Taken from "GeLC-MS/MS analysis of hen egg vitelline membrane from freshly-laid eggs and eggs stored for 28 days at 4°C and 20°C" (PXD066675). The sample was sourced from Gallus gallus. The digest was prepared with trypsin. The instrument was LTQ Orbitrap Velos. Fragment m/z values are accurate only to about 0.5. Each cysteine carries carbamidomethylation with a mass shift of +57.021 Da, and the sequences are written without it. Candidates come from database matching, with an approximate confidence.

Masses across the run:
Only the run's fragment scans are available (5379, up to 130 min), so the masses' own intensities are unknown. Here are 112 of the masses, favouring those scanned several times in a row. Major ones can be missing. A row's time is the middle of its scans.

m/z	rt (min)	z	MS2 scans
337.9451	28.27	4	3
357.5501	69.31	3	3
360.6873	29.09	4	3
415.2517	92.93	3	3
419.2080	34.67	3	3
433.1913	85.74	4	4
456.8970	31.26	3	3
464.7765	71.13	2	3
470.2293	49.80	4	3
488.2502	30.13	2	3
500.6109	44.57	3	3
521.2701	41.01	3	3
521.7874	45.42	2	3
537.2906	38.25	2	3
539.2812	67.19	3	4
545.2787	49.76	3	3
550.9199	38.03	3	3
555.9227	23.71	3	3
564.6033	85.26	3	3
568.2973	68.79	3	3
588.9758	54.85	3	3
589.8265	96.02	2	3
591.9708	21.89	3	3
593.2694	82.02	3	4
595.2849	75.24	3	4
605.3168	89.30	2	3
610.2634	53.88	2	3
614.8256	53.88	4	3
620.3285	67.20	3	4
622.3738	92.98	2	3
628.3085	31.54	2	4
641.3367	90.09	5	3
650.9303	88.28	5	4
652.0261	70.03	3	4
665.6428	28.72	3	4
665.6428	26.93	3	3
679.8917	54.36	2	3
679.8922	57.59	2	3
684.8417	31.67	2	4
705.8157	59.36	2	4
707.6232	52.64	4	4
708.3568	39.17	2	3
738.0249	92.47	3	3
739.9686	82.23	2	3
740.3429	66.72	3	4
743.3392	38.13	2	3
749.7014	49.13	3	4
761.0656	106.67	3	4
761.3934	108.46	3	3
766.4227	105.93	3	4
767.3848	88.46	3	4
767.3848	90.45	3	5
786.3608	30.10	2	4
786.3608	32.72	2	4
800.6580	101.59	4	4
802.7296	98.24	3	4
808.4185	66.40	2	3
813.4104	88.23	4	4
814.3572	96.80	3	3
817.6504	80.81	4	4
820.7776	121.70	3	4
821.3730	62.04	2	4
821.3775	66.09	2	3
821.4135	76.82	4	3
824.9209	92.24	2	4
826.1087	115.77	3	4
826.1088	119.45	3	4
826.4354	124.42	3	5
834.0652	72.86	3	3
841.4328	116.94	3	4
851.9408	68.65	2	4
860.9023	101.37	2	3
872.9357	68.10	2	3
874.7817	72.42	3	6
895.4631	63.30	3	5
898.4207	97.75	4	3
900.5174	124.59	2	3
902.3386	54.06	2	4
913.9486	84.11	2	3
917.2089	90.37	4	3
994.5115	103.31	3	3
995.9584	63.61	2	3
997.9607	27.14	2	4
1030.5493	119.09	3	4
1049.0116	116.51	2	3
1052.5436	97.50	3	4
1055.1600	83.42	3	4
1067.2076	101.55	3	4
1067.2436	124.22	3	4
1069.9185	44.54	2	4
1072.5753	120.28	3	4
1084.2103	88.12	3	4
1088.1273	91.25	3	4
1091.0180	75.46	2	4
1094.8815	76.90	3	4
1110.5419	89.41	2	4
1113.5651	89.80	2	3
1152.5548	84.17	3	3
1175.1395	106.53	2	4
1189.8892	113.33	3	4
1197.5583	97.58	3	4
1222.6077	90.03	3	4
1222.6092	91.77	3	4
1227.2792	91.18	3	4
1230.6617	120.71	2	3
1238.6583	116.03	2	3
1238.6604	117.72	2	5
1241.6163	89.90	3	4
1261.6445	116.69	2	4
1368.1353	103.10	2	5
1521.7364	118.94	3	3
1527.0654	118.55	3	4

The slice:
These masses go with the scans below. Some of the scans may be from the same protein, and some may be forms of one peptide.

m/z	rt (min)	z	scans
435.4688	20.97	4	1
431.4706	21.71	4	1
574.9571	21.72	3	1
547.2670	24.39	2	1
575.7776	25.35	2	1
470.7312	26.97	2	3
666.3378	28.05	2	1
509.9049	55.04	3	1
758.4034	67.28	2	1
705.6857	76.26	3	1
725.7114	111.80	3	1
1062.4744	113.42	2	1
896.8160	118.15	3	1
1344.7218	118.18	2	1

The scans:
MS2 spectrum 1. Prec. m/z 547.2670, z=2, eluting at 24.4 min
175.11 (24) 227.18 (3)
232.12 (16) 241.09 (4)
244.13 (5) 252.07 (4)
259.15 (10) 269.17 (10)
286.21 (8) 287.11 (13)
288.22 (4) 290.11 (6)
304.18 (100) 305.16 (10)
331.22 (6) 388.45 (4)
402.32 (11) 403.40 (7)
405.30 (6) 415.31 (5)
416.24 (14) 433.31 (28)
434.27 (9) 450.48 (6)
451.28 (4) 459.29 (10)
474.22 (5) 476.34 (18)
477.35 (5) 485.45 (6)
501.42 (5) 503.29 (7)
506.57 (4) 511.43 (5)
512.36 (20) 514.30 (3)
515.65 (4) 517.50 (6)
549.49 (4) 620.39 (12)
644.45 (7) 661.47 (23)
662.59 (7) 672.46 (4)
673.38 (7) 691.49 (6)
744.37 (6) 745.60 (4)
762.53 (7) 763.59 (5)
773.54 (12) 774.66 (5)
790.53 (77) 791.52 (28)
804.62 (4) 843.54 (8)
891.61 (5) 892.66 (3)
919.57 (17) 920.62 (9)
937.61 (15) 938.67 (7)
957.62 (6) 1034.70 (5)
What each peak is: {"175.11": "y1", "286.21": "b2-H2O or y2-H2O", "304.18": "y2 or b2", "405.30": "a3", "416.24": "b3-NH3 or y3-NH3", "433.31": "y3 or b3", "661.47": "y5 or b5", "762.53": "a6", "773.54": "b6-NH3 or y6-NH3", "790.53": "y6 or b6", "919.57": "b7", "920.62": "b7 isotope", "937.61": "y7", "938.67": "y7 isotope"}
Ranking:
- RFEDLEER [strong, 95%]

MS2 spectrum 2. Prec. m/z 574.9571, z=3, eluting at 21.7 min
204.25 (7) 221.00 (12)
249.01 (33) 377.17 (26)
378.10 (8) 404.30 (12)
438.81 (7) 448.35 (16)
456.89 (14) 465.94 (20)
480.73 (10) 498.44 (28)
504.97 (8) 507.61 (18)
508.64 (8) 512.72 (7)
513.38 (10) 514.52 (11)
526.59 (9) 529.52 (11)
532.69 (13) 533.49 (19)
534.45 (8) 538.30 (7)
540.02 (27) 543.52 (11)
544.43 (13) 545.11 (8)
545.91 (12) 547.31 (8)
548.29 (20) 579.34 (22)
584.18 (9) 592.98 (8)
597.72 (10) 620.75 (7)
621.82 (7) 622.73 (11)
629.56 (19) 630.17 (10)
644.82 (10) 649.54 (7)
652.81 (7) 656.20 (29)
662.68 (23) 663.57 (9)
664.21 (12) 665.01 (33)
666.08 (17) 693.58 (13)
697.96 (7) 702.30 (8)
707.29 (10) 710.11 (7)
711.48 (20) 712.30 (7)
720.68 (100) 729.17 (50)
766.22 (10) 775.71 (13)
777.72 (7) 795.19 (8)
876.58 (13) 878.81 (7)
What each peak is: {"404.30": "y3", "438.81": "y7++", "448.35": "b4-H2O", "507.61": "y8++", "533.49": "y4", "534.45": "y4 isotope", "579.34": "b5-H2O", "629.56": "y10++", "665.01": "y11++", "729.17": "y12++", "876.58": "y7"}
Ranking:
- EHQAMLHTLEETKR [very strong, 99%]

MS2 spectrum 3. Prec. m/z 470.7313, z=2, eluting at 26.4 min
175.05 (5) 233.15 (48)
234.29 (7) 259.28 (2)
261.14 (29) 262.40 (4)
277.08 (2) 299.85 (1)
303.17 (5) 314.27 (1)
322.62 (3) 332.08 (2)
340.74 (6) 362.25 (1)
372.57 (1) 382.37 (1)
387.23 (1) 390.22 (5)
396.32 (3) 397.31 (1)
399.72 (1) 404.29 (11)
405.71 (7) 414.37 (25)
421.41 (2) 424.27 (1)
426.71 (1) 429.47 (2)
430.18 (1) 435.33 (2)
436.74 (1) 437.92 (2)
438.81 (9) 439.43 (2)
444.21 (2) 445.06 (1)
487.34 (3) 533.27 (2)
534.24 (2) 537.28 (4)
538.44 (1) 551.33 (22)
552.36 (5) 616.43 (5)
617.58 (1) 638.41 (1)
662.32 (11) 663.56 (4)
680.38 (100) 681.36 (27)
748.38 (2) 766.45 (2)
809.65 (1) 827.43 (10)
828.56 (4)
What each peak is: {"175.05": "y1", "233.15": "a2", "261.14": "b2", "303.17": "y2", "340.74": "y5++", "390.22": "b3", "404.29": "y3", "414.37": "y6++", "537.28": "b4", "538.44": "b4 isotope", "551.33": "y4", "552.36": "y4 isotope", "662.32": "y5-H2O", "680.38": "y5", "681.36": "y5 isotope", "766.45": "b6", "827.43": "y6", "828.56": "y6 isotope"}
Ranking:
- LFEM[Oxidation]TQR [very strong, 99%]

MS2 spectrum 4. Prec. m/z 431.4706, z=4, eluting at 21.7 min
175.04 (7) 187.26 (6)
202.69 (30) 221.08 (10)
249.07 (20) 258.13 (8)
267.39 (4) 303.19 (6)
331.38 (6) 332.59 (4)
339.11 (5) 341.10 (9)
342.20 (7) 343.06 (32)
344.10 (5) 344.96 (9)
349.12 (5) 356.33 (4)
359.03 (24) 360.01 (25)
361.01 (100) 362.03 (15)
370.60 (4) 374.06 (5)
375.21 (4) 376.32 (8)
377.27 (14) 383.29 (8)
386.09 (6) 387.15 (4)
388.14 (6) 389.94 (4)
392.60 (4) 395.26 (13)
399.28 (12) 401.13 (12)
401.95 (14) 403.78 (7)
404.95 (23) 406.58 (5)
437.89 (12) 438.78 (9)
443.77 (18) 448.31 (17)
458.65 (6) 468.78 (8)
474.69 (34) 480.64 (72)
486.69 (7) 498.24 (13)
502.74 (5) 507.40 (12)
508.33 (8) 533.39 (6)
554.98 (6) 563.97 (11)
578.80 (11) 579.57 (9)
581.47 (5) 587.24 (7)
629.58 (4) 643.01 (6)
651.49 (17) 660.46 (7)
What each peak is: {"175.04": "y1", "202.69": "y3++", "249.07": "b2-H2O", "303.19": "y2", "376.32": "y9+++", "395.26": "b3", "443.77": "y11+++", "474.69": "b8++", "507.40": "y8++", "533.39": "y4", "563.97": "y9++", "651.49": "b11-H2O++"}
Ranking:
- EHQAMLHTLEETKR [very strong, 99%]

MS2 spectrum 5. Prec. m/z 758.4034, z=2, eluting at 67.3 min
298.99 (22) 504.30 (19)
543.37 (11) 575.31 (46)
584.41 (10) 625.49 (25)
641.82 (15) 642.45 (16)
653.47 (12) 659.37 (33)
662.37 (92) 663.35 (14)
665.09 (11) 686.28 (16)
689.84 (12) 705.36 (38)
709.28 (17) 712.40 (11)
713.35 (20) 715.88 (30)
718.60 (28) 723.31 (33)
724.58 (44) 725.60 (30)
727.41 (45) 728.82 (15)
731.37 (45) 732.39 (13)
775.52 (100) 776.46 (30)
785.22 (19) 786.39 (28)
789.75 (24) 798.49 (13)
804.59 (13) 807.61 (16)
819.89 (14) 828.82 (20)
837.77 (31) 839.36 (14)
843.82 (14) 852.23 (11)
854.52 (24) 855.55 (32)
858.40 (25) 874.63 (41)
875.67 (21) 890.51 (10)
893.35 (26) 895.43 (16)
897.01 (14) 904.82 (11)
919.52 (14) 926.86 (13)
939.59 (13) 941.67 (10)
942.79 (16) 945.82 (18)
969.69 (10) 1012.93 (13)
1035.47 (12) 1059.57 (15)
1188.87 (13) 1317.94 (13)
What each peak is: {"504.30": "y4", "543.37": "a5", "575.31": "y5", "642.45": "b6", "659.37": "y12++", "662.37": "y6", "663.35": "y6 isotope", "723.31": "b7-H2O", "775.52": "y7", "776.46": "y7 isotope", "854.52": "b8", "874.63": "y8", "875.67": "y8 isotope", "941.67": "b9", "1059.57": "y10"}
Ranking:
- VVEENAVLSADTLR [very strong, 99%]

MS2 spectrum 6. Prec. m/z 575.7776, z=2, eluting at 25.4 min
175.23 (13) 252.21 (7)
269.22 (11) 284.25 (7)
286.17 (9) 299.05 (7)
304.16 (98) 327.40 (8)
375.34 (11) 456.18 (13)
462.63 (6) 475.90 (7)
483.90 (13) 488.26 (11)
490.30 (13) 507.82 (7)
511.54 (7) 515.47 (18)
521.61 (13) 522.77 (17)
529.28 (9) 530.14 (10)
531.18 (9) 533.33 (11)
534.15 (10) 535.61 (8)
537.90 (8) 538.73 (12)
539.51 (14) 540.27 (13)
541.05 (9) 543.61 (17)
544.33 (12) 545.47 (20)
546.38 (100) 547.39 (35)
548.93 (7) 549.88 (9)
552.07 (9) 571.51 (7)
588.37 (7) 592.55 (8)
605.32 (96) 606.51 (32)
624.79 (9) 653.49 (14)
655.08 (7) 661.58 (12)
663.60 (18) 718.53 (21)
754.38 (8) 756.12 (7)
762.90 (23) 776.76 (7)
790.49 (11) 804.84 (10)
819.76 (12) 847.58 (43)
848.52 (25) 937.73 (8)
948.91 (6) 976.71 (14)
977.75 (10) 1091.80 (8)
What each peak is: none made
Ranking: unassigned

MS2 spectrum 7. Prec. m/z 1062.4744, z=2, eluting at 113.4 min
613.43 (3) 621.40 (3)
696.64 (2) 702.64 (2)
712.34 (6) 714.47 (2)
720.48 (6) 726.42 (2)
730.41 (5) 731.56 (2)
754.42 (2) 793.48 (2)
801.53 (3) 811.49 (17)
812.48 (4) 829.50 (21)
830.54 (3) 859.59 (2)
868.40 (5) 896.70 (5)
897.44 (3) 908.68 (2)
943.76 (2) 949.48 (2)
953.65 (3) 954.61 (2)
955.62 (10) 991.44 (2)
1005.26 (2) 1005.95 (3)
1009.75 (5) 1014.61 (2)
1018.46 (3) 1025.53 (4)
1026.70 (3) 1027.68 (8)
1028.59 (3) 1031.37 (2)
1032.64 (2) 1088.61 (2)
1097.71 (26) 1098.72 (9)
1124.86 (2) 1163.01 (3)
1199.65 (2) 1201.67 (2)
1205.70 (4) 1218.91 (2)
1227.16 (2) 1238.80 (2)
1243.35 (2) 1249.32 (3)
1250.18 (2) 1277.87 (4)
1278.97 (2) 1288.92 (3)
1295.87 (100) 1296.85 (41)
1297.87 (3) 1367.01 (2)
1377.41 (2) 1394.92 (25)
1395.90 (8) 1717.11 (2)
What each peak is: {"613.43": "y5", "712.34": "b7-H2O", "730.41": "b7", "731.56": "b7 isotope", "801.53": "a8", "811.49": "b8-H2O", "829.50": "b8", "830.54": "b8 isotope", "896.70": "y17++", "1027.68": "b10", "1028.59": "b10 isotope", "1097.71": "y10", "1098.72": "y10 isotope", "1238.80": "b13", "1277.87": "y12-H2O", "1278.97": "y12-H2O isotope", "1295.87": "y12", "1296.85": "y12 isotope", "1394.92": "y13", "1395.90": "y13 isotope"}
Ranking:
- DGCGPGWVPTPGGCLGFFSR [very strong, 99%]

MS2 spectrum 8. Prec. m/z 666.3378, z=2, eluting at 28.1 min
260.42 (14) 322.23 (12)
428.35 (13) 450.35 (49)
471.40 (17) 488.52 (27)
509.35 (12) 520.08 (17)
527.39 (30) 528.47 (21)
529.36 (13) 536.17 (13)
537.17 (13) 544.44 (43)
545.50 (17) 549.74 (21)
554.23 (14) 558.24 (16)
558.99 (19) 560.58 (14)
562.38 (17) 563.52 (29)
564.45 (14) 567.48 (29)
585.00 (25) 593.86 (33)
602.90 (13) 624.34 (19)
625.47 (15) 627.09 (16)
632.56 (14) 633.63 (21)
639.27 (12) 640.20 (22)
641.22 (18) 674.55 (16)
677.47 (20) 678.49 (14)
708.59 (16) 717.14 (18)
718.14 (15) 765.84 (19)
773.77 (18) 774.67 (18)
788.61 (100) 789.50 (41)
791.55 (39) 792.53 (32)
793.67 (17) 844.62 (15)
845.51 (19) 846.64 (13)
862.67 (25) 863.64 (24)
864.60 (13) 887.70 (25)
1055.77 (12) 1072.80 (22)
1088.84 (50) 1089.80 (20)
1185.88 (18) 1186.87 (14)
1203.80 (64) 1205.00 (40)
What each peak is: {"260.42": "y2", "428.35": "b4-NH3", "488.52": "y4", "544.44": "b5", "545.50": "b5 isotope", "674.55": "y5", "788.61": "y6", "789.50": "y6 isotope", "844.62": "b7", "887.70": "y7", "1072.80": "b9", "1088.84": "y9", "1089.80": "y9 isotope", "1203.80": "y10", "1205.00": "y10 isotope"}
Ranking:
- KDSNVNWNNLK [very strong, 99%]

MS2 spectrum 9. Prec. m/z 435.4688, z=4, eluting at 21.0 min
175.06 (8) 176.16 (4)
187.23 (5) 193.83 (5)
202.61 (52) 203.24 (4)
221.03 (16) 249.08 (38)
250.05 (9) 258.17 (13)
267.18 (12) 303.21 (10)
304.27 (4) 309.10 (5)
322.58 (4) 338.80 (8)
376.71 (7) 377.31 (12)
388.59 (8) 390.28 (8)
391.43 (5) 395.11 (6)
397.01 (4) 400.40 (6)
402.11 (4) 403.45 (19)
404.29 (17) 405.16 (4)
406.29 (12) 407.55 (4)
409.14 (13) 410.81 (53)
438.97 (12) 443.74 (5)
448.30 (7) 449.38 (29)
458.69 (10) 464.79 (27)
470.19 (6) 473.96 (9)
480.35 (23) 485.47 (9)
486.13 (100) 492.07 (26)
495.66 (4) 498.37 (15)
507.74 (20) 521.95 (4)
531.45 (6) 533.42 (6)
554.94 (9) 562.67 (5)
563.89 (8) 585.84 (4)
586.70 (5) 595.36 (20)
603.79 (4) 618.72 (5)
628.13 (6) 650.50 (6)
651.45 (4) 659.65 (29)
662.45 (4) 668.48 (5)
Compared with scan 4, this peptide measures about 15.99 Da heavier. Recurring here: scan 4's b3, y1, y2, y3++, y4, y8++ and y9++.
What each peak is: {"175.06": "y1", "202.61": "y3++", "249.08": "b2-H2O", "267.18": "b2", "303.21": "y2", "338.80": "y8+++", "395.11": "b3", "438.97": "y7++", "507.74": "y8++", "533.42": "y4", "563.89": "y9++", "662.45": "y5"}
Ranking:
- EHQAM[Oxidation]LHTLEETKR [very strong, 99%]

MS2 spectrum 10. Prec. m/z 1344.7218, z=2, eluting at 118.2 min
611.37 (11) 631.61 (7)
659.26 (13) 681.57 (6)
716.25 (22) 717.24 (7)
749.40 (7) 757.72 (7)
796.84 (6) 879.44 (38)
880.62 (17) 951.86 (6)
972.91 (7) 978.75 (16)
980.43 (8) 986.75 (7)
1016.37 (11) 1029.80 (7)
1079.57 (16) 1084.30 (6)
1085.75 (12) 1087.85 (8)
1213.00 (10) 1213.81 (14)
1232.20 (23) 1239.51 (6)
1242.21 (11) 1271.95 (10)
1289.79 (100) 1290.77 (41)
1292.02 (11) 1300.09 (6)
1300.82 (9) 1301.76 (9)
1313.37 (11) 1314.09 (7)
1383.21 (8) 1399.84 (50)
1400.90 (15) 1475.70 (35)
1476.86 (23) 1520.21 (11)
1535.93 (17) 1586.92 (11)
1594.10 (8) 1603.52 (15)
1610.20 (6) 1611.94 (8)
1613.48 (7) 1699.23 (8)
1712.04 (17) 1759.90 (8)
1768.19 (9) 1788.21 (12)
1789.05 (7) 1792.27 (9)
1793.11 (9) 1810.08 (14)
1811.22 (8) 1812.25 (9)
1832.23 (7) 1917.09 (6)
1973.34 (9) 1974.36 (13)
What each peak is: {"659.26": "y6", "716.25": "y7", "717.24": "y7 isotope", "879.44": "y8", "880.62": "y8 isotope", "978.75": "y9", "1079.57": "y10", "1085.75": "b10", "1213.81": "b11", "1289.79": "y12", "1290.77": "y12 isotope", "1399.84": "b13", "1400.90": "b13 isotope", "1475.70": "y14", "1476.86": "y14 isotope", "1586.92": "y15-NH3", "1610.20": "b15", "1788.21": "y17", "1789.05": "y17 isotope", "1810.08": "b17", "1811.22": "b17 isotope", "1973.34": "b18", "1974.36": "b18 isotope"}
Ranking:
- VVSNFILQALQGEPLTVYGPGTQTR [strong, 90%]

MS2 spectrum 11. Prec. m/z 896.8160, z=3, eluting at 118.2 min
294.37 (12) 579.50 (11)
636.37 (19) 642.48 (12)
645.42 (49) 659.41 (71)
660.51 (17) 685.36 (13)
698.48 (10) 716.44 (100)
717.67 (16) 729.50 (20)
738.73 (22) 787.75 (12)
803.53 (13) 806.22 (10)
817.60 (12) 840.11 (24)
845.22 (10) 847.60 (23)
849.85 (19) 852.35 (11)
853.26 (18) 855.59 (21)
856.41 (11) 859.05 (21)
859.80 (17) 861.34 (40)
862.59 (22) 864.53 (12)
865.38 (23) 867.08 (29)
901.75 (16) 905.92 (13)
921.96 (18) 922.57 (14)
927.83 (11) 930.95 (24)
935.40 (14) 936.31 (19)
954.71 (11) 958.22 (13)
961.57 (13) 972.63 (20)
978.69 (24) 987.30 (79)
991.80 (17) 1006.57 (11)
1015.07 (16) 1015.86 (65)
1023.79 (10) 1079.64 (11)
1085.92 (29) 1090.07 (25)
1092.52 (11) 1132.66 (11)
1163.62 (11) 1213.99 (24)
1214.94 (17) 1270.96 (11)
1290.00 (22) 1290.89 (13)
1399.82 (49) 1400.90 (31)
Same neutral mass as scan 10, in a different charge state and at about the same time. Shared peaks include scan 10's b10, b11, b13, y6, y7, y9, y10 and y12.
What each peak is: {"642.48": "b6-H2O or y6-NH3", "645.42": "y12++", "659.41": "y6", "698.48": "y7-H2O", "716.44": "y7", "738.73": "y14++", "859.05": "y16++", "862.59": "y8-NH3", "901.75": "b8", "905.92": "b17++", "954.71": "b9-H2O", "961.57": "y9-NH3", "972.63": "b9", "978.69": "y9", "987.30": "b18++", "1015.07": "y19++", "1015.86": "b19++", "1079.64": "y10", "1085.92": "b10", "1213.99": "b11", "1214.94": "b11 isotope", "1270.96": "b12", "1290.00": "y12", "1290.89": "y12 isotope", "1399.82": "b13", "1400.90": "b13 isotope"}
Ranking:
- VVSNFILQALQGEPLTVYGPGTQTR [very strong, 99%]

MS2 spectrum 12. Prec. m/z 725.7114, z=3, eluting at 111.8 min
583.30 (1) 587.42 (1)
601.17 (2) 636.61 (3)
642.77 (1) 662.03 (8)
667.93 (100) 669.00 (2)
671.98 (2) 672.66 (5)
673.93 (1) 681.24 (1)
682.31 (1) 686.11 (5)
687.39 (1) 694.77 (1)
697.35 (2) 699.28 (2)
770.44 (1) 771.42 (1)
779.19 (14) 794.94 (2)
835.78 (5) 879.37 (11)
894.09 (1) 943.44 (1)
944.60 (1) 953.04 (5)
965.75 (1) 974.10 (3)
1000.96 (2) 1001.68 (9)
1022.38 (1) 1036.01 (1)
What each peak is: {"636.61": "y11++", "667.93": "y17+++", "686.11": "y12++", "779.19": "y13++", "794.94": "b14++", "835.78": "y14++", "879.37": "y15++"}
Ranking:
- SSPFSIWVNGERIDALLDR [very strong, 99%]

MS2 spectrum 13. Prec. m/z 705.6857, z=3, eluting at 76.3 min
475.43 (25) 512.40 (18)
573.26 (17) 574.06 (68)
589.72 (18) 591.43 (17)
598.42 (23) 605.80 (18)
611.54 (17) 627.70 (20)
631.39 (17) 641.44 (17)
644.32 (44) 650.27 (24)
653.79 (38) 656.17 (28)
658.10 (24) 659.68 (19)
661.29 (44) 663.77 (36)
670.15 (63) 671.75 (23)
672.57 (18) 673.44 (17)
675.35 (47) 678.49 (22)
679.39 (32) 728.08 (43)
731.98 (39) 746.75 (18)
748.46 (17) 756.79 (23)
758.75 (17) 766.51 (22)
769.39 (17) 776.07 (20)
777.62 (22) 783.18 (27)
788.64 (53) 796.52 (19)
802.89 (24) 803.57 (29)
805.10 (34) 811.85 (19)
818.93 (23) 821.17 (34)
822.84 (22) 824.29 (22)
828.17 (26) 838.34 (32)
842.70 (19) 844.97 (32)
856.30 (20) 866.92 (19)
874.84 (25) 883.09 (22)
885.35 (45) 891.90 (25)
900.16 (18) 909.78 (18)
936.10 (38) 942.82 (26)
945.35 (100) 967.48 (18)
What each peak is: {"598.42": "b12++", "656.17": "b13++", "661.29": "y7", "728.08": "b15++", "731.98": "y16++", "748.46": "y8", "788.64": "y17++", "805.10": "y9", "821.17": "b17++", "838.34": "b8", "844.97": "y18++", "885.35": "b19++", "945.35": "y20++"}
Ranking:
- LLAELLNASRGGDGSGEGADGR [very strong, 99%]

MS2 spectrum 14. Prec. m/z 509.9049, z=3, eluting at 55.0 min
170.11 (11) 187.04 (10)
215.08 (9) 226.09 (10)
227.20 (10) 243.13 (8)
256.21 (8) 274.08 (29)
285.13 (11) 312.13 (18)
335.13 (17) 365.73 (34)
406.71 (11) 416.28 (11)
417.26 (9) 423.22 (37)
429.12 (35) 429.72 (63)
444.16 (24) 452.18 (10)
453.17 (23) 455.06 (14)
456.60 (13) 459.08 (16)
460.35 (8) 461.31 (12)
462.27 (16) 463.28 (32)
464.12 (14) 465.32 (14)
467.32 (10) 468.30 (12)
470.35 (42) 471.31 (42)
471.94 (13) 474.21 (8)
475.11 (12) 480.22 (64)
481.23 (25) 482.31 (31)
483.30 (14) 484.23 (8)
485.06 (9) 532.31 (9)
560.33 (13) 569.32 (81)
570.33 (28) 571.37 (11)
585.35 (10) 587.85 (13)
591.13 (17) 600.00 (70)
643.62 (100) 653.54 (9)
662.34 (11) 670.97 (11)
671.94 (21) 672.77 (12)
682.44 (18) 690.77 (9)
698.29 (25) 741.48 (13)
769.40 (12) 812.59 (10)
What each peak is: {"215.08": "a2", "243.13": "b2", "312.13": "b3-H2O", "335.13": "y2", "463.28": "y7++", "480.22": "b8++", "482.31": "y3", "569.32": "y4", "570.33": "y4 isotope", "600.00": "y9++", "643.62": "y10++", "698.29": "y5", "769.40": "y6"}
Ranking:
- ELSWSRAESFCR [very strong, 99%]

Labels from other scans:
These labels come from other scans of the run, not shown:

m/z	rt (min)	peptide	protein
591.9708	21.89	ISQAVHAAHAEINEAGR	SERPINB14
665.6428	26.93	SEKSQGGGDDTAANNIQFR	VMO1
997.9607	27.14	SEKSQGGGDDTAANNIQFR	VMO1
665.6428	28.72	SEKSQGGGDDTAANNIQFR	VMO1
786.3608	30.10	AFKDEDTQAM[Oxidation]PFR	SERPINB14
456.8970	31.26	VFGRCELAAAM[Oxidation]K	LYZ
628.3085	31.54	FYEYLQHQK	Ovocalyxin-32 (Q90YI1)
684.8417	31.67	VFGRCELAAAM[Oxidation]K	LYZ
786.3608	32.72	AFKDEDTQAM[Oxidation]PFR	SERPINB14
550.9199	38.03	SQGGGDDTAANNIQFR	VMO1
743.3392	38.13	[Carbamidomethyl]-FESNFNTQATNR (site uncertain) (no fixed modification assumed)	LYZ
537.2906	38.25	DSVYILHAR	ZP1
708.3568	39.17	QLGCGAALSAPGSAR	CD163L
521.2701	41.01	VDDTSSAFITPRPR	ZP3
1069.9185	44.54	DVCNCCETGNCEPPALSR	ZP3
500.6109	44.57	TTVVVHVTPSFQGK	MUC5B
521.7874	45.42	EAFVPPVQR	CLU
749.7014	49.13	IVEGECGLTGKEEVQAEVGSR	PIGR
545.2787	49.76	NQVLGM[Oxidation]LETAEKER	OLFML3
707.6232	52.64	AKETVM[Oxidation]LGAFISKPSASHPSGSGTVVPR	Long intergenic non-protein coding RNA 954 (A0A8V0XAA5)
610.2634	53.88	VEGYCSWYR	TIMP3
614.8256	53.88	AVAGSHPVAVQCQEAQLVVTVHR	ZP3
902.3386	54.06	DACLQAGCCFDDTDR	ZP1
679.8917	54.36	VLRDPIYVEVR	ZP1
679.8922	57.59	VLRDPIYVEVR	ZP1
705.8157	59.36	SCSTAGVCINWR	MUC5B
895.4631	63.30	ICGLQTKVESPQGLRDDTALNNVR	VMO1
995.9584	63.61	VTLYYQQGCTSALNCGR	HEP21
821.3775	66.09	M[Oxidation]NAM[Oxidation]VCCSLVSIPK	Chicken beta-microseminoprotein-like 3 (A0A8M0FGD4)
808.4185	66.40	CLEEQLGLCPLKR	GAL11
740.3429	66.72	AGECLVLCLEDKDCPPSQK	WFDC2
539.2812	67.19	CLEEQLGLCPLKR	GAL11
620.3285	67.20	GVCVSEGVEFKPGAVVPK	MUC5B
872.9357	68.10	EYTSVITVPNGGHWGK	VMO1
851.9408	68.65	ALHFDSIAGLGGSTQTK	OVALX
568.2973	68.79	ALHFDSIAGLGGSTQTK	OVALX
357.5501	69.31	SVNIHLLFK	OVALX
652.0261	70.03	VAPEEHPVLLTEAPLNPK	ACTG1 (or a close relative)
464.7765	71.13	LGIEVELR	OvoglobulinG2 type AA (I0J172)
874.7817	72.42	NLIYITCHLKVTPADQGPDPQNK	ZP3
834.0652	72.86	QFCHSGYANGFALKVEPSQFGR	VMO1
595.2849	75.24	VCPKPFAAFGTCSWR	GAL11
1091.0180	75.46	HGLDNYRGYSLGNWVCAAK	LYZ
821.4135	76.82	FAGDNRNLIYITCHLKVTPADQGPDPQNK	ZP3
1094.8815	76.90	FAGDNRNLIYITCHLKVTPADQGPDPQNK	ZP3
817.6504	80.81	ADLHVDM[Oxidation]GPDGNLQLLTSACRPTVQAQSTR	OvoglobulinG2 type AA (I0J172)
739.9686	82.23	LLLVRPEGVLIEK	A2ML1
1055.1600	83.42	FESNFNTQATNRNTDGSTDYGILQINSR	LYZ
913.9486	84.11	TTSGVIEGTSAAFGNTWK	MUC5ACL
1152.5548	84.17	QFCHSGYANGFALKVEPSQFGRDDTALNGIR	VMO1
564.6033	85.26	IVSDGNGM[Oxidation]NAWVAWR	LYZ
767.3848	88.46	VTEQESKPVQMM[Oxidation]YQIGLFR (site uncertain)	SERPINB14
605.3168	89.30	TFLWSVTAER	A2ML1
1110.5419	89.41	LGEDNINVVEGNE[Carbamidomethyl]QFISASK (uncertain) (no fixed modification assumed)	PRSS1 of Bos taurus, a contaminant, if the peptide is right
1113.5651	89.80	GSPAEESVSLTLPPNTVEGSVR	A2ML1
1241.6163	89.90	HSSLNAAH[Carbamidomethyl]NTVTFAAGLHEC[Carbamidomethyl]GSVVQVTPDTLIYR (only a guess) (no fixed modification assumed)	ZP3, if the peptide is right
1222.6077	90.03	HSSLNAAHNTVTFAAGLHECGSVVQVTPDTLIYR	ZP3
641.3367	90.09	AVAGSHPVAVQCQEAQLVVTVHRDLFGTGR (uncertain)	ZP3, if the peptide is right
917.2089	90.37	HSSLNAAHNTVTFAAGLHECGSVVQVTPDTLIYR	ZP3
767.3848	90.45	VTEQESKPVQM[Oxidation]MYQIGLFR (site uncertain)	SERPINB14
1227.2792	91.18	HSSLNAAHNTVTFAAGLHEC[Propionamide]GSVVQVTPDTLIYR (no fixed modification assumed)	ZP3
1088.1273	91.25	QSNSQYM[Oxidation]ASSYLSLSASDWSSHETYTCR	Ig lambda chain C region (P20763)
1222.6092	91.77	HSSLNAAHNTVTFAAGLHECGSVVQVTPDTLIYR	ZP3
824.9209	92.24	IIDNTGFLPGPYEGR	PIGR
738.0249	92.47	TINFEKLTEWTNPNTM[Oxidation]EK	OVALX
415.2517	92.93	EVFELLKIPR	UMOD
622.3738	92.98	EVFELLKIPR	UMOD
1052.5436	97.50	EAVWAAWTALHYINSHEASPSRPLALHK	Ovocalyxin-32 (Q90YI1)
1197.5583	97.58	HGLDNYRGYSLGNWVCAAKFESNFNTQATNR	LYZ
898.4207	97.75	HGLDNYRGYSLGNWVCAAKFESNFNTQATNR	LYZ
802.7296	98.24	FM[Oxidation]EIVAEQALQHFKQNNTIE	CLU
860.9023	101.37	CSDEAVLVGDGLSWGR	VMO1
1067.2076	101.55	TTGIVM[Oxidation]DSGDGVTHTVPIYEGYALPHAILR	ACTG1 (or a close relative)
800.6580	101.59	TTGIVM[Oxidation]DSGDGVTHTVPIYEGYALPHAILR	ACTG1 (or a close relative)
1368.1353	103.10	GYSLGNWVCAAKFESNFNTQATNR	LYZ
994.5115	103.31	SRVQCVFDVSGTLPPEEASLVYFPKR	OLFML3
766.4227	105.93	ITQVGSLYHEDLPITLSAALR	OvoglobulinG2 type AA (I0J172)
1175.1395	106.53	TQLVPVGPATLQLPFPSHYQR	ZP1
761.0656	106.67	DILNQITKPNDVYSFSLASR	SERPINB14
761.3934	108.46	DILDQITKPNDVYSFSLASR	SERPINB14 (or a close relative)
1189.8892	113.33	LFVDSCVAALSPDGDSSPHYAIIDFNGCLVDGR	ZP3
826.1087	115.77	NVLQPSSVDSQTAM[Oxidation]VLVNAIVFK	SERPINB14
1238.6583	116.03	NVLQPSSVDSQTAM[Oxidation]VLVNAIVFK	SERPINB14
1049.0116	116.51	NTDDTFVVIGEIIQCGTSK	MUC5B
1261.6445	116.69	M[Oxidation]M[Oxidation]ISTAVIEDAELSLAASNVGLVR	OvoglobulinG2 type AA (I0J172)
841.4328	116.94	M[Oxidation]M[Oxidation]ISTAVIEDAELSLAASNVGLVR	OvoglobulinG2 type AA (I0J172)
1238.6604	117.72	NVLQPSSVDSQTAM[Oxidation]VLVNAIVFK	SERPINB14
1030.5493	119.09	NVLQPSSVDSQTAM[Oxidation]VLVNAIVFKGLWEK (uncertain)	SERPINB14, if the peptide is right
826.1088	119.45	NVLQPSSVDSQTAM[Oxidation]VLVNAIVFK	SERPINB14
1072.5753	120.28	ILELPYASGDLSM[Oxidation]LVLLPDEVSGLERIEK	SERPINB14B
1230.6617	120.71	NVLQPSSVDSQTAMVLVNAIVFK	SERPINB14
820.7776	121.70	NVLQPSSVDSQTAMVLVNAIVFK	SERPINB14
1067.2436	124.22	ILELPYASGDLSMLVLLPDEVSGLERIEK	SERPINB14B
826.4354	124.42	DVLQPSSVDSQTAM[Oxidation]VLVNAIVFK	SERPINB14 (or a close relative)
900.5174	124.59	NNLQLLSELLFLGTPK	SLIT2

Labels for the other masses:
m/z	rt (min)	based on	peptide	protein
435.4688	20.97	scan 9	EHQAM[Oxidation]LHTLEETKR	CLU
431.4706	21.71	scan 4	EHQAMLHTLEETKR	CLU
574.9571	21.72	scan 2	EHQAMLHTLEETKR	CLU
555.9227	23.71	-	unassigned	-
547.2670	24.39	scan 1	RFEDLEER	CLU
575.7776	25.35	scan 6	unassigned	-
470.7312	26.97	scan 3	LFEM[Oxidation]TQR	CLU
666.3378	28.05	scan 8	KDSNVNWNNLK	Ovotransferrin (P02789)
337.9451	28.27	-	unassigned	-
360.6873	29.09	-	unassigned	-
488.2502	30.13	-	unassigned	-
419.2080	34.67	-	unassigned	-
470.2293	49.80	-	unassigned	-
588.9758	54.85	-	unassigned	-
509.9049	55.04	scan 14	ELSWSRAESFCR	Ovocleidin-17 (Q9PRS8)
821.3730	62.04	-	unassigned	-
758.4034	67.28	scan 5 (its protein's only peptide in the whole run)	VVEENAVLSADTLR	TTYH3 (rests on one peptide)
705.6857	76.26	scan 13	LLAELLNASRGGDGSGEGADGR	Ovocleidin-17 (Q9PRS8)
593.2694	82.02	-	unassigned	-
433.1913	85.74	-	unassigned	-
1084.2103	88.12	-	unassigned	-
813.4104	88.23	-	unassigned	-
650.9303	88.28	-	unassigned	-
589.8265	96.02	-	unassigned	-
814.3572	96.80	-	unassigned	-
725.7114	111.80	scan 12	SSPFSIWVNGERIDALLDR	CLU
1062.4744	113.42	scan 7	DGCGPGWVPTPGGCLGFFSR	Ovocleidin-17 (Q9PRS8)
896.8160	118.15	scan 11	VVSNFILQALQGEPLTVYGPGTQTR	UXS1
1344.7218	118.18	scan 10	VVSNFILQALQGEPLTVYGPGTQTR	UXS1
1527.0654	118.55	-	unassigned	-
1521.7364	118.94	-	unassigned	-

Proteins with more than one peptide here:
- Scans 1, 2, 3, 4, 9 and 12: 4 peptides of Clusterin (CLU, A0A8V0Y0J2). These scans cover residues 117-130, 198-216, 223-230 and 302-308 of its 503 residues.
- Scans 7, 13 and 14: 3 peptides of Ovocleidin-17 (Q9PRS8). These scans cover residues 3-34 and 53-74 of its 142 residues.